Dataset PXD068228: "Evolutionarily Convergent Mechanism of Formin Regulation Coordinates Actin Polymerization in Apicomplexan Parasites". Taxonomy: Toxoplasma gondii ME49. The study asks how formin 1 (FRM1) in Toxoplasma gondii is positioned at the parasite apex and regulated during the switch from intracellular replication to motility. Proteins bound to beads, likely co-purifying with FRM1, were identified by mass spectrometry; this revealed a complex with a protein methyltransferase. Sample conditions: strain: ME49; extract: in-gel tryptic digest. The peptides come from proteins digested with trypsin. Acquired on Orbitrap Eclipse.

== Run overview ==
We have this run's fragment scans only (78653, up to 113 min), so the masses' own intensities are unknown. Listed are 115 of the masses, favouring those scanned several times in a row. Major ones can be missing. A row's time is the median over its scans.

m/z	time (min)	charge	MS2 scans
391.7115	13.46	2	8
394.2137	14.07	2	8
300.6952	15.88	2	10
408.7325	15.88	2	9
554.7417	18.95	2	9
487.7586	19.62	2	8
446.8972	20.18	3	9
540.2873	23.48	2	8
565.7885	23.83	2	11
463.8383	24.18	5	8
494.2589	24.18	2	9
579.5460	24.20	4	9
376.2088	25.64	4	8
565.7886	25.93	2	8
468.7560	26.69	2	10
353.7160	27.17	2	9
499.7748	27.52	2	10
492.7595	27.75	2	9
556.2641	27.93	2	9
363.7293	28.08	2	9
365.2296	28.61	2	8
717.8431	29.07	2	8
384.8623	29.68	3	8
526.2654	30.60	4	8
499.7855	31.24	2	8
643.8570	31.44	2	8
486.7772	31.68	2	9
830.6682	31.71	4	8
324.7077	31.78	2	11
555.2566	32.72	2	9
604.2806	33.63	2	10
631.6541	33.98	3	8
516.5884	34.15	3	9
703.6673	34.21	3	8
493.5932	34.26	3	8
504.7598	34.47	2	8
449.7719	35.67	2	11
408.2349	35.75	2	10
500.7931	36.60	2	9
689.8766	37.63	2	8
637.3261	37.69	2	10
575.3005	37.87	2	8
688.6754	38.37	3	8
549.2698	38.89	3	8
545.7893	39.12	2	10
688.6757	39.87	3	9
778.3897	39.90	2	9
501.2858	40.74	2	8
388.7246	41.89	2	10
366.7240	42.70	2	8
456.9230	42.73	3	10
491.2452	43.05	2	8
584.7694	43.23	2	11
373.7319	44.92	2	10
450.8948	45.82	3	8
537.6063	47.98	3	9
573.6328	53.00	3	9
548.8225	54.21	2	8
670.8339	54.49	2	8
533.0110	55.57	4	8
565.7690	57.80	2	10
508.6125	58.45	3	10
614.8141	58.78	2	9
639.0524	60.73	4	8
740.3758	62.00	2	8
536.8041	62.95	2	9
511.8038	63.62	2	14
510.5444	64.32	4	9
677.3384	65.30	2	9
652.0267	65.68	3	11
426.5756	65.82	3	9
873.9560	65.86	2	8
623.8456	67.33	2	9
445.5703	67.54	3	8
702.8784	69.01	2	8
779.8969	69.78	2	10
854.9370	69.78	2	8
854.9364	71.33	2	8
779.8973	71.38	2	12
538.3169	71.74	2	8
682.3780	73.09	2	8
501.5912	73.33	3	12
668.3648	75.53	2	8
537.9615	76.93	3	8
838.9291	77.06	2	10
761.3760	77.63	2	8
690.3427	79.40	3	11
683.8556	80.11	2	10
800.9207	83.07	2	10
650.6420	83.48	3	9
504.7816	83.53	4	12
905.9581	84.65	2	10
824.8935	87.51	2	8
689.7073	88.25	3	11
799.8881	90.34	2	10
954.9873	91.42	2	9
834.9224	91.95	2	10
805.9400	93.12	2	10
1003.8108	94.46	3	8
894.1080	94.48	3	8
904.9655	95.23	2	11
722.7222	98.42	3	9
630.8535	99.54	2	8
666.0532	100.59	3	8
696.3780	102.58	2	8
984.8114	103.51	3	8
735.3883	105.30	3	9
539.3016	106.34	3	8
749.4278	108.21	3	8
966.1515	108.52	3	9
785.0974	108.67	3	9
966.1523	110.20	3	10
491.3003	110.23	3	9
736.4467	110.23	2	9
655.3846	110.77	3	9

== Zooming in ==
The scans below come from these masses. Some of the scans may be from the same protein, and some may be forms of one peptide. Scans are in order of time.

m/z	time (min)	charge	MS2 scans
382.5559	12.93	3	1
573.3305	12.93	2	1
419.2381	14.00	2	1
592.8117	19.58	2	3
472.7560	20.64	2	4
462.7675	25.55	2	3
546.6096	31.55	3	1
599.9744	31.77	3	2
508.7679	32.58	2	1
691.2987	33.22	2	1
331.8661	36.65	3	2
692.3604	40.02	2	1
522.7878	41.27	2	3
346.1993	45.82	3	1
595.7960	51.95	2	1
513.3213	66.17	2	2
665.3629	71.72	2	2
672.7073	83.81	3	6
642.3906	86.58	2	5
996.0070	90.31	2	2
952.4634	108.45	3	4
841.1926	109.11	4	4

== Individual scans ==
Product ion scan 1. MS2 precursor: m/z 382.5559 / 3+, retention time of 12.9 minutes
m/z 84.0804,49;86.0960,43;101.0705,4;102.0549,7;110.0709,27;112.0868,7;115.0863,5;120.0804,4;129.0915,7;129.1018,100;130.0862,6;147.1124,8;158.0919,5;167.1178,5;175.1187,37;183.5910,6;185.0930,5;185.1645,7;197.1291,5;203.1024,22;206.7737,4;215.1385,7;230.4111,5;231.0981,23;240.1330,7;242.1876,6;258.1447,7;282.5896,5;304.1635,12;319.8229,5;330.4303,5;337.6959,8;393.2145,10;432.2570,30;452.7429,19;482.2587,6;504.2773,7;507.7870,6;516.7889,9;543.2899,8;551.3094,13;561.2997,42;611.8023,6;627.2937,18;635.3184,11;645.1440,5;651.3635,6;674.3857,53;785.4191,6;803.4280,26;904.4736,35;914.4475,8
Peak identities: 175.1187: y1, 304.1635: y2, 432.2570: y3, 561.2997: y4, 674.3857: y5, 337.6959: y5++, 803.4280: y6, 904.4736: y7, 452.7429: y7++, 516.7889: y8++, 242.1876: b2, 158.0919: y1-NH3, 543.2899: y4-H2O, 785.4191: y6-H2O, 393.2145: y6-H2O++, 507.7870: y8-H2O++, 203.1024: int TE-CO, 231.0981: int TE, 240.1330: int EK-H2O, 258.1447: int EK, 84.0804: immonium K-NH3, 86.0960: immonium L/I, 102.0549: immonium E, 112.0868: immonium R-NH3
Leading candidate: LKTEIEKER
Estimated confidence: near certain, 99%
Protein: Formation of crista junctions protein 1 (TGME49_213670, S8F910)

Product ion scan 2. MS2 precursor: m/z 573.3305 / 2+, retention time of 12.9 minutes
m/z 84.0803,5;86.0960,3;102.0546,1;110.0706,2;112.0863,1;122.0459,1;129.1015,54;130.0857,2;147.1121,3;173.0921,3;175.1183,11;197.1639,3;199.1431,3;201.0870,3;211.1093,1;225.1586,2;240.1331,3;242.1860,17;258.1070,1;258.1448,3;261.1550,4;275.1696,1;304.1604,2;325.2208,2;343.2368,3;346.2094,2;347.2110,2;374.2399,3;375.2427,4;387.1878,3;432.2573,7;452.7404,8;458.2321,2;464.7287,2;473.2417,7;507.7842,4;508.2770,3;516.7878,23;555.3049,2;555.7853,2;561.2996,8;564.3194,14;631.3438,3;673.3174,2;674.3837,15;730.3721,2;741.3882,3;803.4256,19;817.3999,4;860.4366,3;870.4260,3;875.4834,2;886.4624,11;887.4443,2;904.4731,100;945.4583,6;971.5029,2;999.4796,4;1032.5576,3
Same neutral mass as scan 1, at another charge and at about the same time. Shared peaks include scan 1's y2, y3, y4, y5, y6, y7, y7++ and y8++.
Peak identities: 175.1183: y1, 304.1604: y2, 432.2573: y3, 561.2996: y4, 674.3837: y5, 803.4256: y6, 904.4731: y7, 452.7404: y7++, 516.7878: y8++, 242.1860: b2, 343.2368: b3, 886.4624: y7-H2O, 887.4443: y7-NH3, 507.7842: y8-H2O++, 508.2770: y8-NH3++, 225.1586: b2-NH3, 325.2208: b3-H2O, 564.3194: parent-H2O++, 240.1331: int EK-H2O, 258.1448: int EK, 387.1878: int EKE, 84.0803: immonium K-NH3, 86.0960: immonium L/I, 102.0546: immonium E, 112.0863: immonium R-NH3
Leading candidate: LKTEIEKER
Estimated confidence: near certain, 99%
Protein: Formation of crista junctions protein 1 (TGME49_213670, S8F910)

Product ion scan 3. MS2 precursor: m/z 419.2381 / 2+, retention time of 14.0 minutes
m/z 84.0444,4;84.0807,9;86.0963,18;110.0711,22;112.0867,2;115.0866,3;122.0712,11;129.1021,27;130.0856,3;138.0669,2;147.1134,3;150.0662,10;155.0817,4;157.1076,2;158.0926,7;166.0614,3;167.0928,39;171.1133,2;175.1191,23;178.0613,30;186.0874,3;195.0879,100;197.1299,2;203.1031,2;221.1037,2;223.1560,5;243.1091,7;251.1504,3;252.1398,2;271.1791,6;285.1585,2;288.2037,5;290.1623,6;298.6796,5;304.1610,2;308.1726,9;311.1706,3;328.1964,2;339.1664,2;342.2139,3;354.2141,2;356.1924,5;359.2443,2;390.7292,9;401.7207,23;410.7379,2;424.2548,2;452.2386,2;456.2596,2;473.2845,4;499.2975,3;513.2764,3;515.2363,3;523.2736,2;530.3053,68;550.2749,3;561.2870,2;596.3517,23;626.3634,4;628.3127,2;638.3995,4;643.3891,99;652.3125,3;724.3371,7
Peak identities: 175.1191: y1, 288.2037: y2, 359.2443: y3, 473.2845: y4, 530.3053: y5, 643.3891: y6, 390.7292: y7++, 195.0879: b2, 308.1726: b3, 550.2749: b6, 157.1076: y1-H2O, 158.0926: y1-NH3, 271.1791: y2-NH3, 342.2139: y3-NH3, 456.2596: y4-NH3, 513.2764: y5-NH3, 626.3634: y6-NH3, 290.1623: b3-H2O, 167.0928: a2, 171.1133: int LG, 186.0874: int NA, 223.1560: int HL-CO, 243.1091: int GNA, 251.1504: int HL, 285.1585: int LGN, 356.1924: int LGNA, 86.0963: immonium L/I, 110.0711: immonium H, 112.0867: immonium R-NH3
Leading candidate: GHLGNALR
Estimated confidence: near certain, 99%
Protein: Formation of crista junctions protein 1 (TGME49_213670, S8F910)

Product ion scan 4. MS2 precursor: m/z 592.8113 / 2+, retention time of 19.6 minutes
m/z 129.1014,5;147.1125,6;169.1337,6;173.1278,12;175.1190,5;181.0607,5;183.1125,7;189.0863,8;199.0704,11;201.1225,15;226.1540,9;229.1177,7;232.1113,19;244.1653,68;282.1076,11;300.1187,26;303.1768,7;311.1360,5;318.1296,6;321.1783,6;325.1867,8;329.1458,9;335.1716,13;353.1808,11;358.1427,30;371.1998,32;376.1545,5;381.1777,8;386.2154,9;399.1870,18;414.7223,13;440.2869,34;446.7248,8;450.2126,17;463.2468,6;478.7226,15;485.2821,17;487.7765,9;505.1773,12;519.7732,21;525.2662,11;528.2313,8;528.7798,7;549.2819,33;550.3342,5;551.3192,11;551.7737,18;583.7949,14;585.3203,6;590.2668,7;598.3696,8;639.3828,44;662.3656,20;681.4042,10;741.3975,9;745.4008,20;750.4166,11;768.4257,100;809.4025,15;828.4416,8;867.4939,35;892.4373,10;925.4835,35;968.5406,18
Peak identities: 147.1125: y1, 244.1653: y2, 440.2869: y4, 639.3828: y6, 768.4257: y7, 867.4939: y8, 968.5406: y9, 318.1296: b3, 129.1014: y1-H2O, 226.1540: y2-H2O, 551.3192: y5-NH3, 750.4166: y7-H2O, 519.7732: y10-NH3++, 199.0704: b2-H2O, 300.1187: b3-H2O, 399.1870: b4-H2O, 528.2313: b5-H2O, 189.0863: a2, 173.1278: int TV-CO, 183.1125: int TV-H2O, 201.1225: int TV, 229.1177: int VE, 311.1360: int EAQ-H2O, 325.1867: int QPV, 329.1458: int EAQ
Leading candidate: ESTVEAQPVPK
Estimated confidence: near certain, 99%
Protein: Formation of crista junctions protein 1 (TGME49_213670, S8F910)

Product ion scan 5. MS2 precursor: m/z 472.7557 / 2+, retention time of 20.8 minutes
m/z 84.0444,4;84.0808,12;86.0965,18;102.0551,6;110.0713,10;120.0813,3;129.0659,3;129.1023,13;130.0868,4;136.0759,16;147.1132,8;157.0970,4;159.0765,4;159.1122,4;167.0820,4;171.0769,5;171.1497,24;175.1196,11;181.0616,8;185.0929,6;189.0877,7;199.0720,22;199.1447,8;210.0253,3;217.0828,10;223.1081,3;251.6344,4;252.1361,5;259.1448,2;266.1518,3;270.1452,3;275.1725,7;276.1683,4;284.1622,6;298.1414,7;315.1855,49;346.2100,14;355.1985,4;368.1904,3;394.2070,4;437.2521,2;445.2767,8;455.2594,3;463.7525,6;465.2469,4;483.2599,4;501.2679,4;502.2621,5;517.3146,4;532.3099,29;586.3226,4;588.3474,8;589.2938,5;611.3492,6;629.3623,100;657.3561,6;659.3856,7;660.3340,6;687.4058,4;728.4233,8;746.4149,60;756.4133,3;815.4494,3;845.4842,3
Peak identities: 147.1132: y1, 275.1725: y3, 346.2100: y4, 445.2767: y5, 532.3099: y6, 629.3623: y7, 315.1855: y7++, 728.4233: y8, 217.0828: b2, 129.1023: y1-H2O, 130.0868: y1-NH3, 611.3492: y7-H2O, 199.0720: b2-H2O, 298.1414: b3-H2O, 102.0551: a1, 189.0877: a2, 463.7525: parent-H2O++, 129.0659: int AG, 157.0970: int PS-CO, 167.0820: int PS-H2O, 185.0929: int PS, 266.1518: int SVP-H2O, 284.1622: int SVP, 355.1985: int PSVA, 483.2599: int PSVAGA, 84.0444: immonium E-H2O, 84.0808: immonium K-NH3
Leading candidate: ESVPSVAGAK
Estimated confidence: near certain, 99%
Protein: Formation of crista junctions protein 1 (TGME49_213670, S8F910)

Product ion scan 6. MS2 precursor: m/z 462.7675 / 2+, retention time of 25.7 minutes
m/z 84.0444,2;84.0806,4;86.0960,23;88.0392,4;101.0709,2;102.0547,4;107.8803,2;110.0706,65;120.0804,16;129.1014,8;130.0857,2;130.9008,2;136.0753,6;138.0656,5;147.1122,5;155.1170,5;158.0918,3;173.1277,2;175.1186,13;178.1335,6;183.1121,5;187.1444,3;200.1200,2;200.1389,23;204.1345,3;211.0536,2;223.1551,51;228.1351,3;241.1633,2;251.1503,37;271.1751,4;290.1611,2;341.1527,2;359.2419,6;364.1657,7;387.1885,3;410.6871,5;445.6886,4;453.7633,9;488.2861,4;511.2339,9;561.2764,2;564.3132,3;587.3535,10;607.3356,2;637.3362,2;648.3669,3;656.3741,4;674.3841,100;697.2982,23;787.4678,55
Peak identities: 175.1186: y1, 359.2419: y3, 488.2861: y4, 587.3535: y5, 674.3841: y6, 787.4678: y7, 251.1503: b2, 637.3362: b6, 158.0918: y1-NH3, 271.1751: y2-NH3, 656.3741: y6-H2O, 223.1551: a2, 453.7633: parent-H2O++, 387.1885: int SVEA, 84.0444: immonium E-H2O, 86.0960: immonium L/I, 102.0547: immonium E, 110.0706: immonium H
Leading candidate: HLSVEALR
Estimated confidence: near certain, 99%
Protein: Formation of crista junctions protein 1 (TGME49_213670, S8F910)

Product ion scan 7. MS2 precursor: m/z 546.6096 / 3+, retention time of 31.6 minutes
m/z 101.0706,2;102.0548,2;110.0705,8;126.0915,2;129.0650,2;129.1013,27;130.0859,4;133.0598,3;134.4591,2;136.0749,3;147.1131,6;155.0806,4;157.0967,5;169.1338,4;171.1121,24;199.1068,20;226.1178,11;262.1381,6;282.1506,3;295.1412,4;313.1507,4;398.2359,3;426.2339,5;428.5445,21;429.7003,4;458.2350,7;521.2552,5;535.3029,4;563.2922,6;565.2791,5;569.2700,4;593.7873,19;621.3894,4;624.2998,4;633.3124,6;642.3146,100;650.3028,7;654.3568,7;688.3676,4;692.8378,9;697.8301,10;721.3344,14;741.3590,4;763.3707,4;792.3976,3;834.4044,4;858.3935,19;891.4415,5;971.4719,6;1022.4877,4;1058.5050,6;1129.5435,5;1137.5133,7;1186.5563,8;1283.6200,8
Peak identities: 147.1131: y1, 262.1381: y2, 521.2552: y5, 650.3028: y6, 721.3344: y7, 858.3935: y8, 429.7003: y8++, 971.4719: y9, 1058.5050: y10, 1129.5435: y11, 565.2791: y11++, 1186.5563: y12, 593.7873: y12++, 1283.6200: y13, 642.3146: y13++, 692.8378: y14++, 741.3590: y15++, 157.0967: b2, 130.0859: y1-NH3, 633.3124: y13-H2O++, 129.1013: a2, 101.0706: int GA-CO, 129.0650: int GA, 155.0806: int PG, 171.1121: int PT-CO, 199.1068: int PT, 226.1178: int PGA, 313.1507: int PGAS, 426.2339: int PGASL, 563.2922: int PGASLH, 102.0548: immonium E, 110.0705: immonium H
Leading candidate: GVPTPGASLHAEASTDK
Estimated confidence: near certain, 99%
Protein: Formation of crista junctions protein 1 (TGME49_213670, S8F910)

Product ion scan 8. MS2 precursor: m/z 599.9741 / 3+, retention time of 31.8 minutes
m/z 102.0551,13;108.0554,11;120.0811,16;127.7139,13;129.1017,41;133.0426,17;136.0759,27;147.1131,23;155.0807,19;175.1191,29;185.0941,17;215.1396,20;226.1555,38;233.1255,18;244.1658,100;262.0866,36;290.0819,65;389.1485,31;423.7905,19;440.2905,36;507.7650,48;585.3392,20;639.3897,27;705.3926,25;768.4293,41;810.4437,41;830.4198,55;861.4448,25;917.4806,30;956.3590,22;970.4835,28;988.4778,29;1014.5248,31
Compared with scan 4, this peptide measures about 613.29 Da heavier. Recurring here: scan 4's y1, y2, y4, y6 and y7.
Peak identities: 147.1131: y1, 244.1658: y2, 440.2905: y4, 639.3897: y6, 768.4293: y7, 705.3926: y13++, 290.0819: b2, 389.1485: b3, 129.1017: y1-H2O, 226.1555: y2-H2O, 810.4437: y15-H2O++, 133.0426: a1, 262.0866: a2, 102.0551: immonium E
Leading candidate: C[Carbamidomethyl]EVPKESTVEAQPVPK
Estimated confidence: very likely, 90%
Protein: Formation of crista junctions protein 1 (TGME49_213670, S8F910)

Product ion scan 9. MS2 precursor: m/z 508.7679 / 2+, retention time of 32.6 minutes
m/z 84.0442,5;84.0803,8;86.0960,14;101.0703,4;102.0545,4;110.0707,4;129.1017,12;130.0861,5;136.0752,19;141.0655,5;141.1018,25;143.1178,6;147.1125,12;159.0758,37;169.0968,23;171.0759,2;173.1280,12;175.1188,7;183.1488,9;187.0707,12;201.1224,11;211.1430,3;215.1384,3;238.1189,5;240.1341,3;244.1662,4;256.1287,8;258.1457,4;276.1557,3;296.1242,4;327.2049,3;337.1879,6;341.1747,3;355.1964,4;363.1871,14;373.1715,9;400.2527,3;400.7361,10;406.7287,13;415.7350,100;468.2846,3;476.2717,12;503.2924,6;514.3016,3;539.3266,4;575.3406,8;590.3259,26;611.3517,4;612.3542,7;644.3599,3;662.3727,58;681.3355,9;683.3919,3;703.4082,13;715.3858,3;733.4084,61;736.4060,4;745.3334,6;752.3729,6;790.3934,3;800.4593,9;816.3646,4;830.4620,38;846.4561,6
Peak identities: 147.1125: y1, 276.1557: y2, 363.1871: y3, 476.2717: y4, 575.3406: y5, 662.3727: y6, 733.4084: y7, 830.4620: y8, 415.7350: y8++, 187.0707: b2, 129.1017: y1-H2O, 130.0861: y1-NH3, 258.1457: y2-H2O, 644.3599: y6-H2O, 406.7287: y8-H2O++, 159.0758: a2, 256.1287: a3, 141.1018: int AP-CO, 169.0968: int AP, 173.1280: int LS-CO, 201.1224: int LS, 240.1341: int APA, 355.1964: int PASV, 468.2846: int PASVL, 84.0442: immonium E-H2O, 84.0803: immonium K-NH3, 86.0960: immonium L/I, 102.0545: immonium E
Leading candidate: DAPASVLSEK
Estimated confidence: near certain, 99%
Protein: Formation of crista junctions protein 1 (TGME49_213670, S8F910)

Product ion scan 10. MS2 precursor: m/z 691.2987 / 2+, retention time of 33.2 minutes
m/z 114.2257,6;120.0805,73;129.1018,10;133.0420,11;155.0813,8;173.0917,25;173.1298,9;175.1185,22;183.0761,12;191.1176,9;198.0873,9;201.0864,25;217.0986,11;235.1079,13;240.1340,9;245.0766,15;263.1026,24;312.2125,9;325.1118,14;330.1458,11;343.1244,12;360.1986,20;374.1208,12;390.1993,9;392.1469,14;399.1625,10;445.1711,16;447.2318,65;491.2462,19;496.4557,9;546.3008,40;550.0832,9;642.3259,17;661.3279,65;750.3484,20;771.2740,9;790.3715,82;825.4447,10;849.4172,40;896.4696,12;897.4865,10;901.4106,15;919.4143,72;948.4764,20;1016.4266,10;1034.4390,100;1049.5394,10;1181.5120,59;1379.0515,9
Peak identities: 175.1185: y1, 360.1986: y3, 447.2318: y4, 546.3008: y5, 661.3279: y6, 790.3715: y7, 919.4143: y8, 1034.4390: y9, 1181.5120: y10, 201.0864: b2, 901.4106: y8-H2O, 1016.4266: y9-H2O, 183.0761: b2-H2O, 330.1458: b3-H2O, 445.1711: b4-H2O, 173.0917: a2, 235.1079: int FD-CO, 245.0766: int DE, 263.1026: int FD, 374.1208: int DEE, 392.1469: int FDE, 120.0805: immonium F
Leading candidate: EAFDEEDVSGQR
Estimated confidence: near certain, 99%
Protein: Transmembrane protein (TGME49_207920, S8FF48)

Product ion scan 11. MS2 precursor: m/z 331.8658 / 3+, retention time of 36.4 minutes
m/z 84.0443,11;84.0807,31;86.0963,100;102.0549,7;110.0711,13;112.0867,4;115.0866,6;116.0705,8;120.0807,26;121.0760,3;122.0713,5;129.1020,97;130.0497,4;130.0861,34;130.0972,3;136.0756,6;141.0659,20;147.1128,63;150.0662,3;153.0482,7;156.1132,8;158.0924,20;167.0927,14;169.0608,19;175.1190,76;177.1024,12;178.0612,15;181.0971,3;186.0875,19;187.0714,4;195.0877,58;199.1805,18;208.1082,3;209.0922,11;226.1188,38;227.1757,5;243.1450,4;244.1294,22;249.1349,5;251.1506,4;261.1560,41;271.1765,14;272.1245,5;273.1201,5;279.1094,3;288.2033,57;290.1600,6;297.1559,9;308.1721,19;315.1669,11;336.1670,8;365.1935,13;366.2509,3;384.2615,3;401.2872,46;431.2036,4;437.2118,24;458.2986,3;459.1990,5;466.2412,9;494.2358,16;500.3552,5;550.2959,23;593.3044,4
Peak identities: 175.1190: y1, 288.2033: y2, 401.2872: y3, 500.3552: y4, 195.0877: b2, 308.1721: b3, 365.1935: b4, 494.2358: b5, 593.3044: b6, 297.1559: b6++, 158.0924: y1-NH3, 271.1765: y2-NH3, 384.2615: y3-NH3, 290.1600: b3-H2O, 167.0927: a2, 466.2412: a5, 169.0608: int GE-H2O, 187.0714: int GE, 199.1805: int LL-CO, 227.1757: int LL, 251.1506: int HL, 437.2118: int HLGE, 84.0443: immonium E-H2O, 86.0963: immonium L/I, 102.0549: immonium E, 110.0711: immonium H, 112.0867: immonium R-NH3
Leading candidate: GHLGEVLLR
Estimated confidence: near certain, 99%
Protein: Sm protein F (TGME49_213410, A0A125YSB4)

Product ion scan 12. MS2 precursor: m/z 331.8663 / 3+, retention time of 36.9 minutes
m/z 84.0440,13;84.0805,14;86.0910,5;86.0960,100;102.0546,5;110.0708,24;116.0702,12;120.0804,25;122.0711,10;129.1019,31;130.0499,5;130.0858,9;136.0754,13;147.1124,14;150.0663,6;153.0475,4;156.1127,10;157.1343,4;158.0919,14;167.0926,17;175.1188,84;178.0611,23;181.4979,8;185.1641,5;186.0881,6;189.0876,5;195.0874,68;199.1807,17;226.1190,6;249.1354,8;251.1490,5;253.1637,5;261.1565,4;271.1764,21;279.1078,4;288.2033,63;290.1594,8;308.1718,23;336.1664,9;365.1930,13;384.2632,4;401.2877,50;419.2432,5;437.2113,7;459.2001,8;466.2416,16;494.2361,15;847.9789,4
The same precursor as scan 11. Shared peaks include scan 11's b2, b3, b4, b5, y1, y2 and y3.
Peak identities: 175.1188: y1, 288.2033: y2, 401.2877: y3, 195.0874: b2, 308.1718: b3, 365.1930: b4, 494.2361: b5, 158.0919: y1-NH3, 271.1764: y2-NH3, 384.2632: y3-NH3, 290.1594: b3-H2O, 167.0926: a2, 466.2416: a5, 251.1490: int HL, 437.2113: int HLGE, 84.0440: immonium E-H2O, 86.0960: immonium L/I, 102.0546: immonium E, 110.0708: immonium H
Leading candidate: GHLGEVLLR
Estimated confidence: near certain, 99%
Protein: Sm protein F (TGME49_213410, A0A125YSB4)

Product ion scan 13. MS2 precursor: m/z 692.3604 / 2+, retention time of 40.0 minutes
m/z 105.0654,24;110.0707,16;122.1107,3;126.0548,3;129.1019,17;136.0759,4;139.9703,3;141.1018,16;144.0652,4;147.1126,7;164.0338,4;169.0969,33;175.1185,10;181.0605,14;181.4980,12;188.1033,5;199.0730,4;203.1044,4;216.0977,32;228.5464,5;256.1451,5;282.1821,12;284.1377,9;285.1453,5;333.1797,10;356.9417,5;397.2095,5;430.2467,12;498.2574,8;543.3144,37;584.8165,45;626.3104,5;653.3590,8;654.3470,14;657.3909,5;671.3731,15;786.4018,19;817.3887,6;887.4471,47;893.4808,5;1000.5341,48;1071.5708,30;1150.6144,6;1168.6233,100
Peak identities: 147.1126: y1, 333.1797: y3, 543.3144: y5, 671.3731: y6, 786.4018: y7, 887.4471: y8, 1000.5341: y9, 1071.5708: y10, 1168.6233: y11, 584.8165: y11++, 216.0977: b2, 129.1019: y1-H2O, 653.3590: y6-H2O, 654.3470: y6-NH3, 1150.6144: y11-H2O, 199.0730: b2-NH3, 188.1033: a2, 141.1018: int PA-CO, 169.0969: int PA, 282.1821: int PAL, 397.2095: int PLGE, 498.2574: int PALTD
Leading candidate: SQPALTDQPLGEK
Estimated confidence: near certain, 99%
Protein: Transmembrane protein (TGME49_207920, S8FF48)

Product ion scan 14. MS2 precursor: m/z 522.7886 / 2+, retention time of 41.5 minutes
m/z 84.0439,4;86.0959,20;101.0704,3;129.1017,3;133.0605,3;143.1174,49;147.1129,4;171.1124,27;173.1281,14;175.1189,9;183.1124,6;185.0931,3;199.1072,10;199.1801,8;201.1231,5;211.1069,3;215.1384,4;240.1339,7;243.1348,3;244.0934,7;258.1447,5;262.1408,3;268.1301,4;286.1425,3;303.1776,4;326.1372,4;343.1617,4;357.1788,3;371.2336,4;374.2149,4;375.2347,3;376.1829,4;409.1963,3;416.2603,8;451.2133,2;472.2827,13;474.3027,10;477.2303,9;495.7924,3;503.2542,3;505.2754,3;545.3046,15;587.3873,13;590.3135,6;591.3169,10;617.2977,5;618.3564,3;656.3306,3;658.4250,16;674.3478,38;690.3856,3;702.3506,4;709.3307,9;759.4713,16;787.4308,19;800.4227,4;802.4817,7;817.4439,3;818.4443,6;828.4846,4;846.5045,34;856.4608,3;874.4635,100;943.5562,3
Peak identities: 175.1189: y1, 303.1776: y2, 416.2603: y3, 545.3046: y4, 674.3478: y5, 787.4308: y6, 874.4635: y7, 171.1124: b2, 258.1447: b3, 656.3306: y5-H2O, 240.1339: b3-H2O, 143.1174: a2, 173.1281: int SL-CO, 183.1124: int SL-H2O, 201.1231: int SL, 215.1384: int LE-CO, 243.1348: int LE, 84.0439: immonium E-H2O, 86.0959: immonium L/I, 101.0704: immonium Q
Leading candidate: AVSLEEIQR
Estimated confidence: near certain, 99%
Protein: Formation of crista junctions protein 1 (TGME49_213670, S8F910)
Likely interfering peptide: TPSTAIVLSR, charge 2, m/z 522.81; its peaks: 199.1072: b2, 375.2347: y3, 474.3027: y4, 587.3873: y5, 658.4250: y6, 759.4713: y7, 846.5045: y8, 943.5562: y9

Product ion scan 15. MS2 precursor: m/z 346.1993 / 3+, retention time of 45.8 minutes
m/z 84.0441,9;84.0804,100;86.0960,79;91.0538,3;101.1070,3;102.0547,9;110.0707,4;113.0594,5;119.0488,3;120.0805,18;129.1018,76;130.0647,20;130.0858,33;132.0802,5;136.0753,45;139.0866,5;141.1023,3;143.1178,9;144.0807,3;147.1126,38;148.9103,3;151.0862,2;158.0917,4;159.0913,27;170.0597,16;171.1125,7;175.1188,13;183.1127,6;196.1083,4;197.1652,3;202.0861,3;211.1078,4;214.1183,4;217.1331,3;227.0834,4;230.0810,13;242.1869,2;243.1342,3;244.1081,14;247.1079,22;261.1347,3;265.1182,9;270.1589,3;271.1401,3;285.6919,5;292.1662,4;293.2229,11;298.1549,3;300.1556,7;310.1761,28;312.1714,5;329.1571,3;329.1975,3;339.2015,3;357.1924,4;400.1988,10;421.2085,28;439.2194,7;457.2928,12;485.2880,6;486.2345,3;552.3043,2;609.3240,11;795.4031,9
Peak identities: 147.1126: y1, 310.1761: y2, 439.2194: y3, 552.3043: y4, 609.3240: y5, 795.4031: y6, 242.1869: b2, 485.2880: b4, 129.1018: y1-H2O, 130.0858: y1-NH3, 292.1662: y2-H2O, 421.2085: y3-H2O, 211.1078: y3-H2O++, 457.2928: a4, 300.1556: int GIE, 357.1924: int WGI, 486.2345: int WGIE, 84.0441: immonium E-H2O, 84.0804: immonium K-NH3, 86.0960: immonium L/I, 101.1070: immonium K, 102.0547: immonium E, 136.0753: immonium Y, 159.0913: immonium W
Leading candidate: LKWGIEYK
Estimated confidence: near certain, 99%
Protein: Sm protein F (TGME49_213410, A0A125YSB4)

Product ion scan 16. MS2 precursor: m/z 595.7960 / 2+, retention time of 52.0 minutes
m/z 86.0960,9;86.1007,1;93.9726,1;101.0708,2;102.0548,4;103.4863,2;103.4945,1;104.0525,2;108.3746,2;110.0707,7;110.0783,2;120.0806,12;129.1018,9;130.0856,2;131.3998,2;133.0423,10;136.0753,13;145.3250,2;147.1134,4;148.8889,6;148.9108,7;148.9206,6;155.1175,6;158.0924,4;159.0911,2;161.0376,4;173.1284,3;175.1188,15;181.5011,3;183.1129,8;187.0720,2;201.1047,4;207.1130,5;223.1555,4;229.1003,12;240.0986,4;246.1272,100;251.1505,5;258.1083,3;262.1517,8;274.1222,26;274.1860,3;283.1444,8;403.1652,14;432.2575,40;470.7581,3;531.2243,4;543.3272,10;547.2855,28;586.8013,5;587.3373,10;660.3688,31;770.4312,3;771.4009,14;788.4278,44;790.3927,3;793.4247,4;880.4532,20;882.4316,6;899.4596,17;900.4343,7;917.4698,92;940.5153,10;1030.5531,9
Peak identities: 175.1188: y1, 262.1517: y2, 432.2575: y4, 547.2855: y5, 660.3688: y6, 788.4278: y7, 917.4698: y8, 1030.5531: y9, 274.1222: b2, 403.1652: b3, 531.2243: b4, 158.0924: y1-NH3, 771.4009: y7-NH3, 899.4596: y8-H2O, 133.0423: a1, 246.1272: a2, 240.0986: int EQ-H2O, 258.1083: int EQ, 86.0960: immonium L/I, 101.0708: immonium Q, 102.0548: immonium E
Leading candidate: C[Carbamidomethyl]LEQLDGLSR
Estimated confidence: near certain, 99%
Protein: Formation of crista junctions protein 1 (TGME49_213670, S8F910)

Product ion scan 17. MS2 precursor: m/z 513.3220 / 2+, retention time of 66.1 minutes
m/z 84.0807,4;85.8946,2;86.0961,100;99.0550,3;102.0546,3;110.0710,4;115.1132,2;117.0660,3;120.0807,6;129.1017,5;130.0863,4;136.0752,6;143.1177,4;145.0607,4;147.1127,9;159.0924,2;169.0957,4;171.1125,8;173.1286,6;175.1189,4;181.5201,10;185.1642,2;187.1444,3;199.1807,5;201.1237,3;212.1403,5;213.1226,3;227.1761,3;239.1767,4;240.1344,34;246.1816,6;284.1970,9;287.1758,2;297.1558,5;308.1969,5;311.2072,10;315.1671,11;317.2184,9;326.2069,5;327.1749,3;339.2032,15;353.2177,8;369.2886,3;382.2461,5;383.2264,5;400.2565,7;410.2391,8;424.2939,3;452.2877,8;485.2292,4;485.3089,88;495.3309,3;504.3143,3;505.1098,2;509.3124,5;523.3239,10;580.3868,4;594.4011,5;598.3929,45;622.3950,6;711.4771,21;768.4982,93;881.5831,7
Peak identities: 147.1127: y1, 246.1816: y2, 317.2184: y3, 485.3089: y5, 598.3929: y6, 711.4771: y7, 768.4982: y8, 881.5831: y9, 145.0607: b2, 315.1671: b4, 129.1017: y1-H2O, 130.0863: y1-NH3, 240.1344: b3-H2O, 297.1558: b4-H2O, 410.2391: b5-H2O, 523.3239: b6-H2O, 117.0660: a2, 504.3143: parent-H2O++, 143.1177: int LG-CO, 169.0957: int PA, 171.1125: int LG, 173.1286: int SL-CO, 199.1807: int LL-CO, 201.1237: int SL, 227.1761: int LL, 284.1970: int LGL, 339.2032: int PAAV, 353.2177: int LPAA, 84.0807: immonium K-NH3, 86.0961: immonium L/I
Leading candidate: GSLGLLPAAVK
Estimated confidence: near certain, 99%
Protein: Formation of crista junctions protein 1 (TGME49_213670, S8F910)

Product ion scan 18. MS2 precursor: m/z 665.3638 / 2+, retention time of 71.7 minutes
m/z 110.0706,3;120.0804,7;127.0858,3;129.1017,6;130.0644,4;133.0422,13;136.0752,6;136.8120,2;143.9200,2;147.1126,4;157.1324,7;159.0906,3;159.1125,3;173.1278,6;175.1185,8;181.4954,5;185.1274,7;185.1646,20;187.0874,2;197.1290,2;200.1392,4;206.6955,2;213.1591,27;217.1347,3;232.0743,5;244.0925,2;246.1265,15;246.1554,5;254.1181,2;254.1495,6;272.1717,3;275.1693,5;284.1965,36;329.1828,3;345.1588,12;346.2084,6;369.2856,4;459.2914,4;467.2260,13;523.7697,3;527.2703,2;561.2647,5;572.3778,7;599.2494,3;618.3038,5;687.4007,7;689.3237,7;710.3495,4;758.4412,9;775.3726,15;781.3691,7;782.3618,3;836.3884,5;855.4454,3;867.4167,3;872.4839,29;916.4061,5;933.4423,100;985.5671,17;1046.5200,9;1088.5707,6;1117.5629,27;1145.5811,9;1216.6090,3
Peak identities: 147.1126: y1, 275.1693: y3, 346.2084: y4, 459.2914: y5, 572.3778: y6, 687.4007: y7, 758.4412: y8, 872.4839: y9, 985.5671: y10, 185.1274: b2, 345.1588: b3, 129.1017: y1-H2O, 200.1392: y2-H2O, 329.1828: y4-NH3, 157.1324: a2, 133.0422: immonium C(cam)
Leading candidate: LAC[Carbamidomethyl]INADLLAGAK
Estimated confidence: near certain, 99%
Protein: Formation of crista junctions protein 1 (TGME49_213670, S8F910)

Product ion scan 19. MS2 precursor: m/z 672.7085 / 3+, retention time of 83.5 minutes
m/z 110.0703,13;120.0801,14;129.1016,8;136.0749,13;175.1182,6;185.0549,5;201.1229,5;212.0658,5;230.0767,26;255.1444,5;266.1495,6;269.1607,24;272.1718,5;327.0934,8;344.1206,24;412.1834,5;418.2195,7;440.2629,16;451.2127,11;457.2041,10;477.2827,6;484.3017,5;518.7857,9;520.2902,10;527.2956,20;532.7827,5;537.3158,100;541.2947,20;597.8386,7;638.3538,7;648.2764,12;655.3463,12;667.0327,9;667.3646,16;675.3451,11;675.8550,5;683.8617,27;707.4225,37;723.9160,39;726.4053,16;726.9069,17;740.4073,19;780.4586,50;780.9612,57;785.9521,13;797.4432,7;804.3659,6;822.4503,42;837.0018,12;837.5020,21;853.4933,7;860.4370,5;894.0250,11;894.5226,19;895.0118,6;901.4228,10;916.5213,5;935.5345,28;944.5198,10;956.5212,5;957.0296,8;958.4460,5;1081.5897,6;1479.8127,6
Peak identities: 944.5198: y9, 895.0118: y16++, 129.1016: y1-H2O, 935.5345: y17-H2O++, 707.4225: b6-H2O, 1479.8127: b13-H2O, 740.4073: b13-H2O++, 797.4432: b14-NH3++, 667.0327: parent-NH3+++, 136.0749: immonium Y, 667.3646: parent-NH3+++ 13C
Leading candidate: QVRVELAIYPQEALASTK
Estimated confidence: toss-up, 40%
Not ruled out: LSSLSPSAESLSRRLGLSR, long shot, 5%; something else, toss-up, 55%
Protein: Uncharacterized protein (TGME49_220850, S8GJA9), if the peptide is right

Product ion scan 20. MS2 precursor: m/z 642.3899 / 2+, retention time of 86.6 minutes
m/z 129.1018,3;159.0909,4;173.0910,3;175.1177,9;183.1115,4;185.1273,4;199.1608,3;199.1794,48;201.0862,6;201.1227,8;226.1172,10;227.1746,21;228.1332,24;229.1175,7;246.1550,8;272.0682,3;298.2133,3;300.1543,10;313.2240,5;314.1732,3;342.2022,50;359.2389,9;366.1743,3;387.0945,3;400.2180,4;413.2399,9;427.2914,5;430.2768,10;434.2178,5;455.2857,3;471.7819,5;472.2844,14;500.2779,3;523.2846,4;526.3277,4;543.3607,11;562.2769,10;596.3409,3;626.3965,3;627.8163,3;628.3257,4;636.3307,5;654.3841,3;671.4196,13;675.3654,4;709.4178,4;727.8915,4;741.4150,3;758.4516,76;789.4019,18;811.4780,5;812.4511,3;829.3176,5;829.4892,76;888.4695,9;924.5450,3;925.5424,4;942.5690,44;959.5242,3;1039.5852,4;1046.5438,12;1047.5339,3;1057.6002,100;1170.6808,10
Peak identities: 175.1177: y1, 246.1550: y2, 359.2389: y3, 430.2768: y4, 543.3607: y5, 671.4196: y6, 758.4516: y7, 829.4892: y8, 942.5690: y9, 1057.6002: y10, 1170.6808: y11, 227.1746: b2, 342.2022: b3, 455.2857: b4, 526.3277: b5, 741.4150: b7, 925.5424: b9, 654.3841: y6-NH3, 811.4780: y8-H2O, 812.4511: y8-NH3, 1039.5852: y10-H2O, 199.1794: a2, 427.2914: a4, 185.1273: int LA, 201.1227: int LD-CO, 229.1175: int LD, 298.2133: int LAI, 300.1543: int DLA, 400.2180: int LASQ, 413.2399: int LDLA
Leading candidate: LLDLASQLAIAR
Estimated confidence: near certain, 99%
Protein: Formation of crista junctions protein 1 (TGME49_213670, S8F910)
Likely interfering peptide: EALLGGLPQSAVNLQC[Carbamidomethyl]VR, charge 3, m/z 642.35; its peaks: 201.0862: b2, 314.1732: b3, 434.2178: y3, 562.2769: y4, 789.4019: y6, 888.4695: y7, 1046.5438: y9

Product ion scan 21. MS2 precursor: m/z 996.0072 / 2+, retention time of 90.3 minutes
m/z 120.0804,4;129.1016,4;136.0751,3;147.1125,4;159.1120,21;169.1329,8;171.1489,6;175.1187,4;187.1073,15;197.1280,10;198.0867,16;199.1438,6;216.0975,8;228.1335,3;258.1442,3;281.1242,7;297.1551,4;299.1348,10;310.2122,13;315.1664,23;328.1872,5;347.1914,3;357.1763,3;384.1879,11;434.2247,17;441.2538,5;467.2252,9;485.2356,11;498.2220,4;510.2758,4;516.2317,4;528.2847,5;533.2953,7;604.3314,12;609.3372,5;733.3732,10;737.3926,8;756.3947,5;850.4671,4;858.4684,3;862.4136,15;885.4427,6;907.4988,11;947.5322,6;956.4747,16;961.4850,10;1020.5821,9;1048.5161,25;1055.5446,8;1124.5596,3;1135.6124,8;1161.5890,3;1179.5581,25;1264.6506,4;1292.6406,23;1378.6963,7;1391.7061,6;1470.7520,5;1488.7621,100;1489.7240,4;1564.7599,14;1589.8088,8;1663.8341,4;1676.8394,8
Peak identities: 147.1125: y1, 347.1914: y3, 434.2247: y4, 533.2953: y5, 604.3314: y6, 733.3732: y7, 862.4136: y8, 961.4850: y9, 1048.5161: y10, 1179.5581: y11, 1292.6406: y12, 1391.7061: y13, 1488.7621: y14, 1589.8088: y15, 1676.8394: y16, 187.1073: b2, 315.1664: b3, 129.1016: y1-H2O, 258.1442: y2-H2O, 1470.7520: y14-H2O, 297.1551: b3-H2O, 384.1879: b4-H2O, 485.2356: b5-H2O, 159.1120: a2, 169.1329: int PV-CO, 197.1280: int PV, 198.0867: int QS-H2O, 216.0975: int QS, 228.1335: int VQ, 310.2122: int PVL, 441.2538: int PVLM, 528.2847: int PVLMS
Leading candidate: SVQSTPVLMSVEEAVSAEK
Estimated confidence: near certain, 99%
Protein: Formation of crista junctions protein 1 (TGME49_213670, S8F910)
Likely interfering peptide: VVEVGENEDLGLSSAFGLR, charge 2, m/z 996.01; its peaks: 175.1187: y1, 199.1438: b2, 328.1872: b3, 737.3926: y7, 907.4988: y9, 1020.5821: y10, 1135.6124: y11, 1264.6506: y12, 1378.6963: y13, 1564.7599: y15, 1663.8341: y16

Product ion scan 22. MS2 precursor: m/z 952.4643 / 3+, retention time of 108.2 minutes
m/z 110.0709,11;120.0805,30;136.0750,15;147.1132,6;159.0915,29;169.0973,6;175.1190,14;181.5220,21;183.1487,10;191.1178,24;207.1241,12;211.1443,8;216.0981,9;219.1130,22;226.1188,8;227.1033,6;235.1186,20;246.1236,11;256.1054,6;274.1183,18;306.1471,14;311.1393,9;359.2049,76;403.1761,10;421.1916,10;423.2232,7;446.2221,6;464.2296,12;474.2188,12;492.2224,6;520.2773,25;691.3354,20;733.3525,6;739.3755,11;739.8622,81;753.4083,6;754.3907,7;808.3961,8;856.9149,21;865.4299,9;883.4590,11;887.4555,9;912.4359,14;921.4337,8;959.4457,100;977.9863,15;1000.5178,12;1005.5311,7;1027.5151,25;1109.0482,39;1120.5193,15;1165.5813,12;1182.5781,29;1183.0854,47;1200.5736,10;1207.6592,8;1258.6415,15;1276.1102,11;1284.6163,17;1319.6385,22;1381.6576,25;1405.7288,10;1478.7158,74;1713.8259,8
Peak identities: 175.1190: y1, 359.2049: y3, 733.3525: y7, 959.4457: y9, 1284.6163: y12, 1381.6576: y13, 691.3354: y13++, 1478.7158: y14, 739.8622: y14++, 808.3961: y15++, 856.9149: y16++, 921.4337: y17++, 977.9863: y18++, 1027.5151: y19++, 1109.0482: y20++, 1182.5781: y21++, 219.1130: b2, 306.1471: b3, 492.2224: b4, 912.4359: y17-H2O++, 474.2188: b4-H2O, 191.1178: a2, 464.2296: a4, 183.1487: int PI-CO, 207.1241: int PH-CO, 211.1443: int PI, 227.1033: int EP, 235.1186: int PH, 246.1236: int SW-CO, 274.1183: int SW, 311.1393: int FY, 403.1761: int FSW-H2O, 421.1916: int FSW, 423.2232: int PPID, 520.2773: int PPPID, 110.0709: immonium H, 120.0805: immonium F, 136.0750: immonium Y, 159.0915: immonium W, 1183.0854: y21++ 13C
Leading candidate: AFSWFYVLEPHPPPIDPETSADPSR
Estimated confidence: near certain, 99%
Protein: Formation of crista junctions protein 1 (TGME49_213670, S8F910)

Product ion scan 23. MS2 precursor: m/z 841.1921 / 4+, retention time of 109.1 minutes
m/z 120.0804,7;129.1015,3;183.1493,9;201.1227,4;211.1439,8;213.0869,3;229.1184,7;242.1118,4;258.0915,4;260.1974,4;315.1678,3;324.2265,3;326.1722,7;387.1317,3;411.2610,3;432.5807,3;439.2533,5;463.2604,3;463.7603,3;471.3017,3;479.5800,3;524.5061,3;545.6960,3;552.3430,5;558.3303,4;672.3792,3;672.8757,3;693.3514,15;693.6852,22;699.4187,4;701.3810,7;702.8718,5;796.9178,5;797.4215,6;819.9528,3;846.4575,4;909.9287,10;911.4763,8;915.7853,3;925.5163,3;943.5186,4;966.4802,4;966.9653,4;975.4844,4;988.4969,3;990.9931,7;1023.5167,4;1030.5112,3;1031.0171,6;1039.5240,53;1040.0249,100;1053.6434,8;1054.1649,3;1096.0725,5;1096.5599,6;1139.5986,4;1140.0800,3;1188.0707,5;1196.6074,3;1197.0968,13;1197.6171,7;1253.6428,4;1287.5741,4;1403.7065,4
Peak identities: 260.1974: y2, 701.3810: y7, 796.9178: y15++, 846.4575: y16++, 990.9931: y18++, 1039.5240: y19++, 693.3514: y19+++, 1096.0725: y20++, 1139.5986: y21++, 1196.6074: y22++, 229.1184: b2, 326.1722: b3, 439.2533: b4, 552.3430: b5, 699.4187: b6, 129.1015: y1-H2O, 672.8757: y13-H2O++, 1030.5112: y19-H2O++, 1031.0171: y19-NH3++, 1188.0707: y22-NH3++, 201.1227: a2, 411.2610: a4, 315.1678: int LNS, 324.2265: int PIL, 387.1317: int PC[Carbamidomethyl]E, 471.3017: int PILF, 558.3303: int PILFS, 120.0804: immonium F, 693.6852: y19+++ 13C, 797.4215: y15++ 13C, 1040.0249: y19++ 13C
Leading candidate: LDPILFSALNSLPC[Carbamidomethyl]EVTEATHRPVPTAGDLK
Estimated confidence: very likely, 90%
Protein: Formation of crista junctions protein 1 (TGME49_213670, S8F910)

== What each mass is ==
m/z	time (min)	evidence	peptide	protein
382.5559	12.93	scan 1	LKTEIEKER	Formation of crista junctions protein 1 (S8F910)
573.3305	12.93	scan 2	LKTEIEKER	Formation of crista junctions protein 1 (S8F910)
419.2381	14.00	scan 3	GHLGNALR	Formation of crista junctions protein 1 (S8F910)
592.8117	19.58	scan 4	ESTVEAQPVPK	Formation of crista junctions protein 1 (S8F910)
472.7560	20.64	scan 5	ESVPSVAGAK	Formation of crista junctions protein 1 (S8F910)
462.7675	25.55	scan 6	HLSVEALR	Formation of crista junctions protein 1 (S8F910)
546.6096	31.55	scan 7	GVPTPGASLHAEASTDK	Formation of crista junctions protein 1 (S8F910)
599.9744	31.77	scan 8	C[Carbamidomethyl]EVPKESTVEAQPVPK	Formation of crista junctions protein 1 (S8F910)
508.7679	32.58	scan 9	DAPASVLSEK	Formation of crista junctions protein 1 (S8F910)
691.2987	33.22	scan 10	EAFDEEDVSGQR	Transmembrane protein (S8FF48)
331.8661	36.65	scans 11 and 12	GHLGEVLLR	Sm protein F (A0A125YSB4)
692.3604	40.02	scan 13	SQPALTDQPLGEK	Transmembrane protein (S8FF48)
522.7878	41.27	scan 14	AVSLEEIQR	Formation of crista junctions protein 1 (S8F910)
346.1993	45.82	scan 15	LKWGIEYK	Sm protein F (A0A125YSB4)
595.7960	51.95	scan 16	C[Carbamidomethyl]LEQLDGLSR	Formation of crista junctions protein 1 (S8F910)
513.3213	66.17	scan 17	GSLGLLPAAVK	Formation of crista junctions protein 1 (S8F910)
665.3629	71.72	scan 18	LAC[Carbamidomethyl]INADLLAGAK	Formation of crista junctions protein 1 (S8F910)
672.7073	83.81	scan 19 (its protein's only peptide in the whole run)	QVRVELAIYPQEALASTK (only a guess)	Uncharacterized protein (S8GJA9), if the peptide is right (rests on one peptide)
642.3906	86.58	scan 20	LLDLASQLAIAR	Formation of crista junctions protein 1 (S8F910)
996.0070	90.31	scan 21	SVQSTPVLMSVEEAVSAEK	Formation of crista junctions protein 1 (S8F910)
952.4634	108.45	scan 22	AFSWFYVLEPHPPPIDPETSADPSR	Formation of crista junctions protein 1 (S8F910)
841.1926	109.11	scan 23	LDPILFSALNSLPC[Carbamidomethyl]EVTEATHRPVPTAGDLK	Formation of crista junctions protein 1 (S8F910)

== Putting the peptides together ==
- Scans 1, 2, 3, 4, 5, 6, 7, 8, 9, 14, 16, 17, 18, 20, 21, 22 and 23: 16 peptides of Formation of crista junctions protein 1 (TGME49_213670, S8F910). These scans cover residues 151-167, 289-298, 301-310, 354-364, 374-389, 402-420, 425-432, 435-446, 472-480, 592-622, 652-676, 732-758 and 776-788 of its 790 residues.
- Scans 10 and 13: 2 peptides of Transmembrane protein (TGME49_207920, S8FF48). These scans cover residues 179-190 and 709-721 of its 726 residues.
- Scans 11, 12 and 15: 2 peptides of Sm protein F (TGME49_213410, A0A125YSB4). These scans cover residues 25-32 and 59-67 of its 87 residues.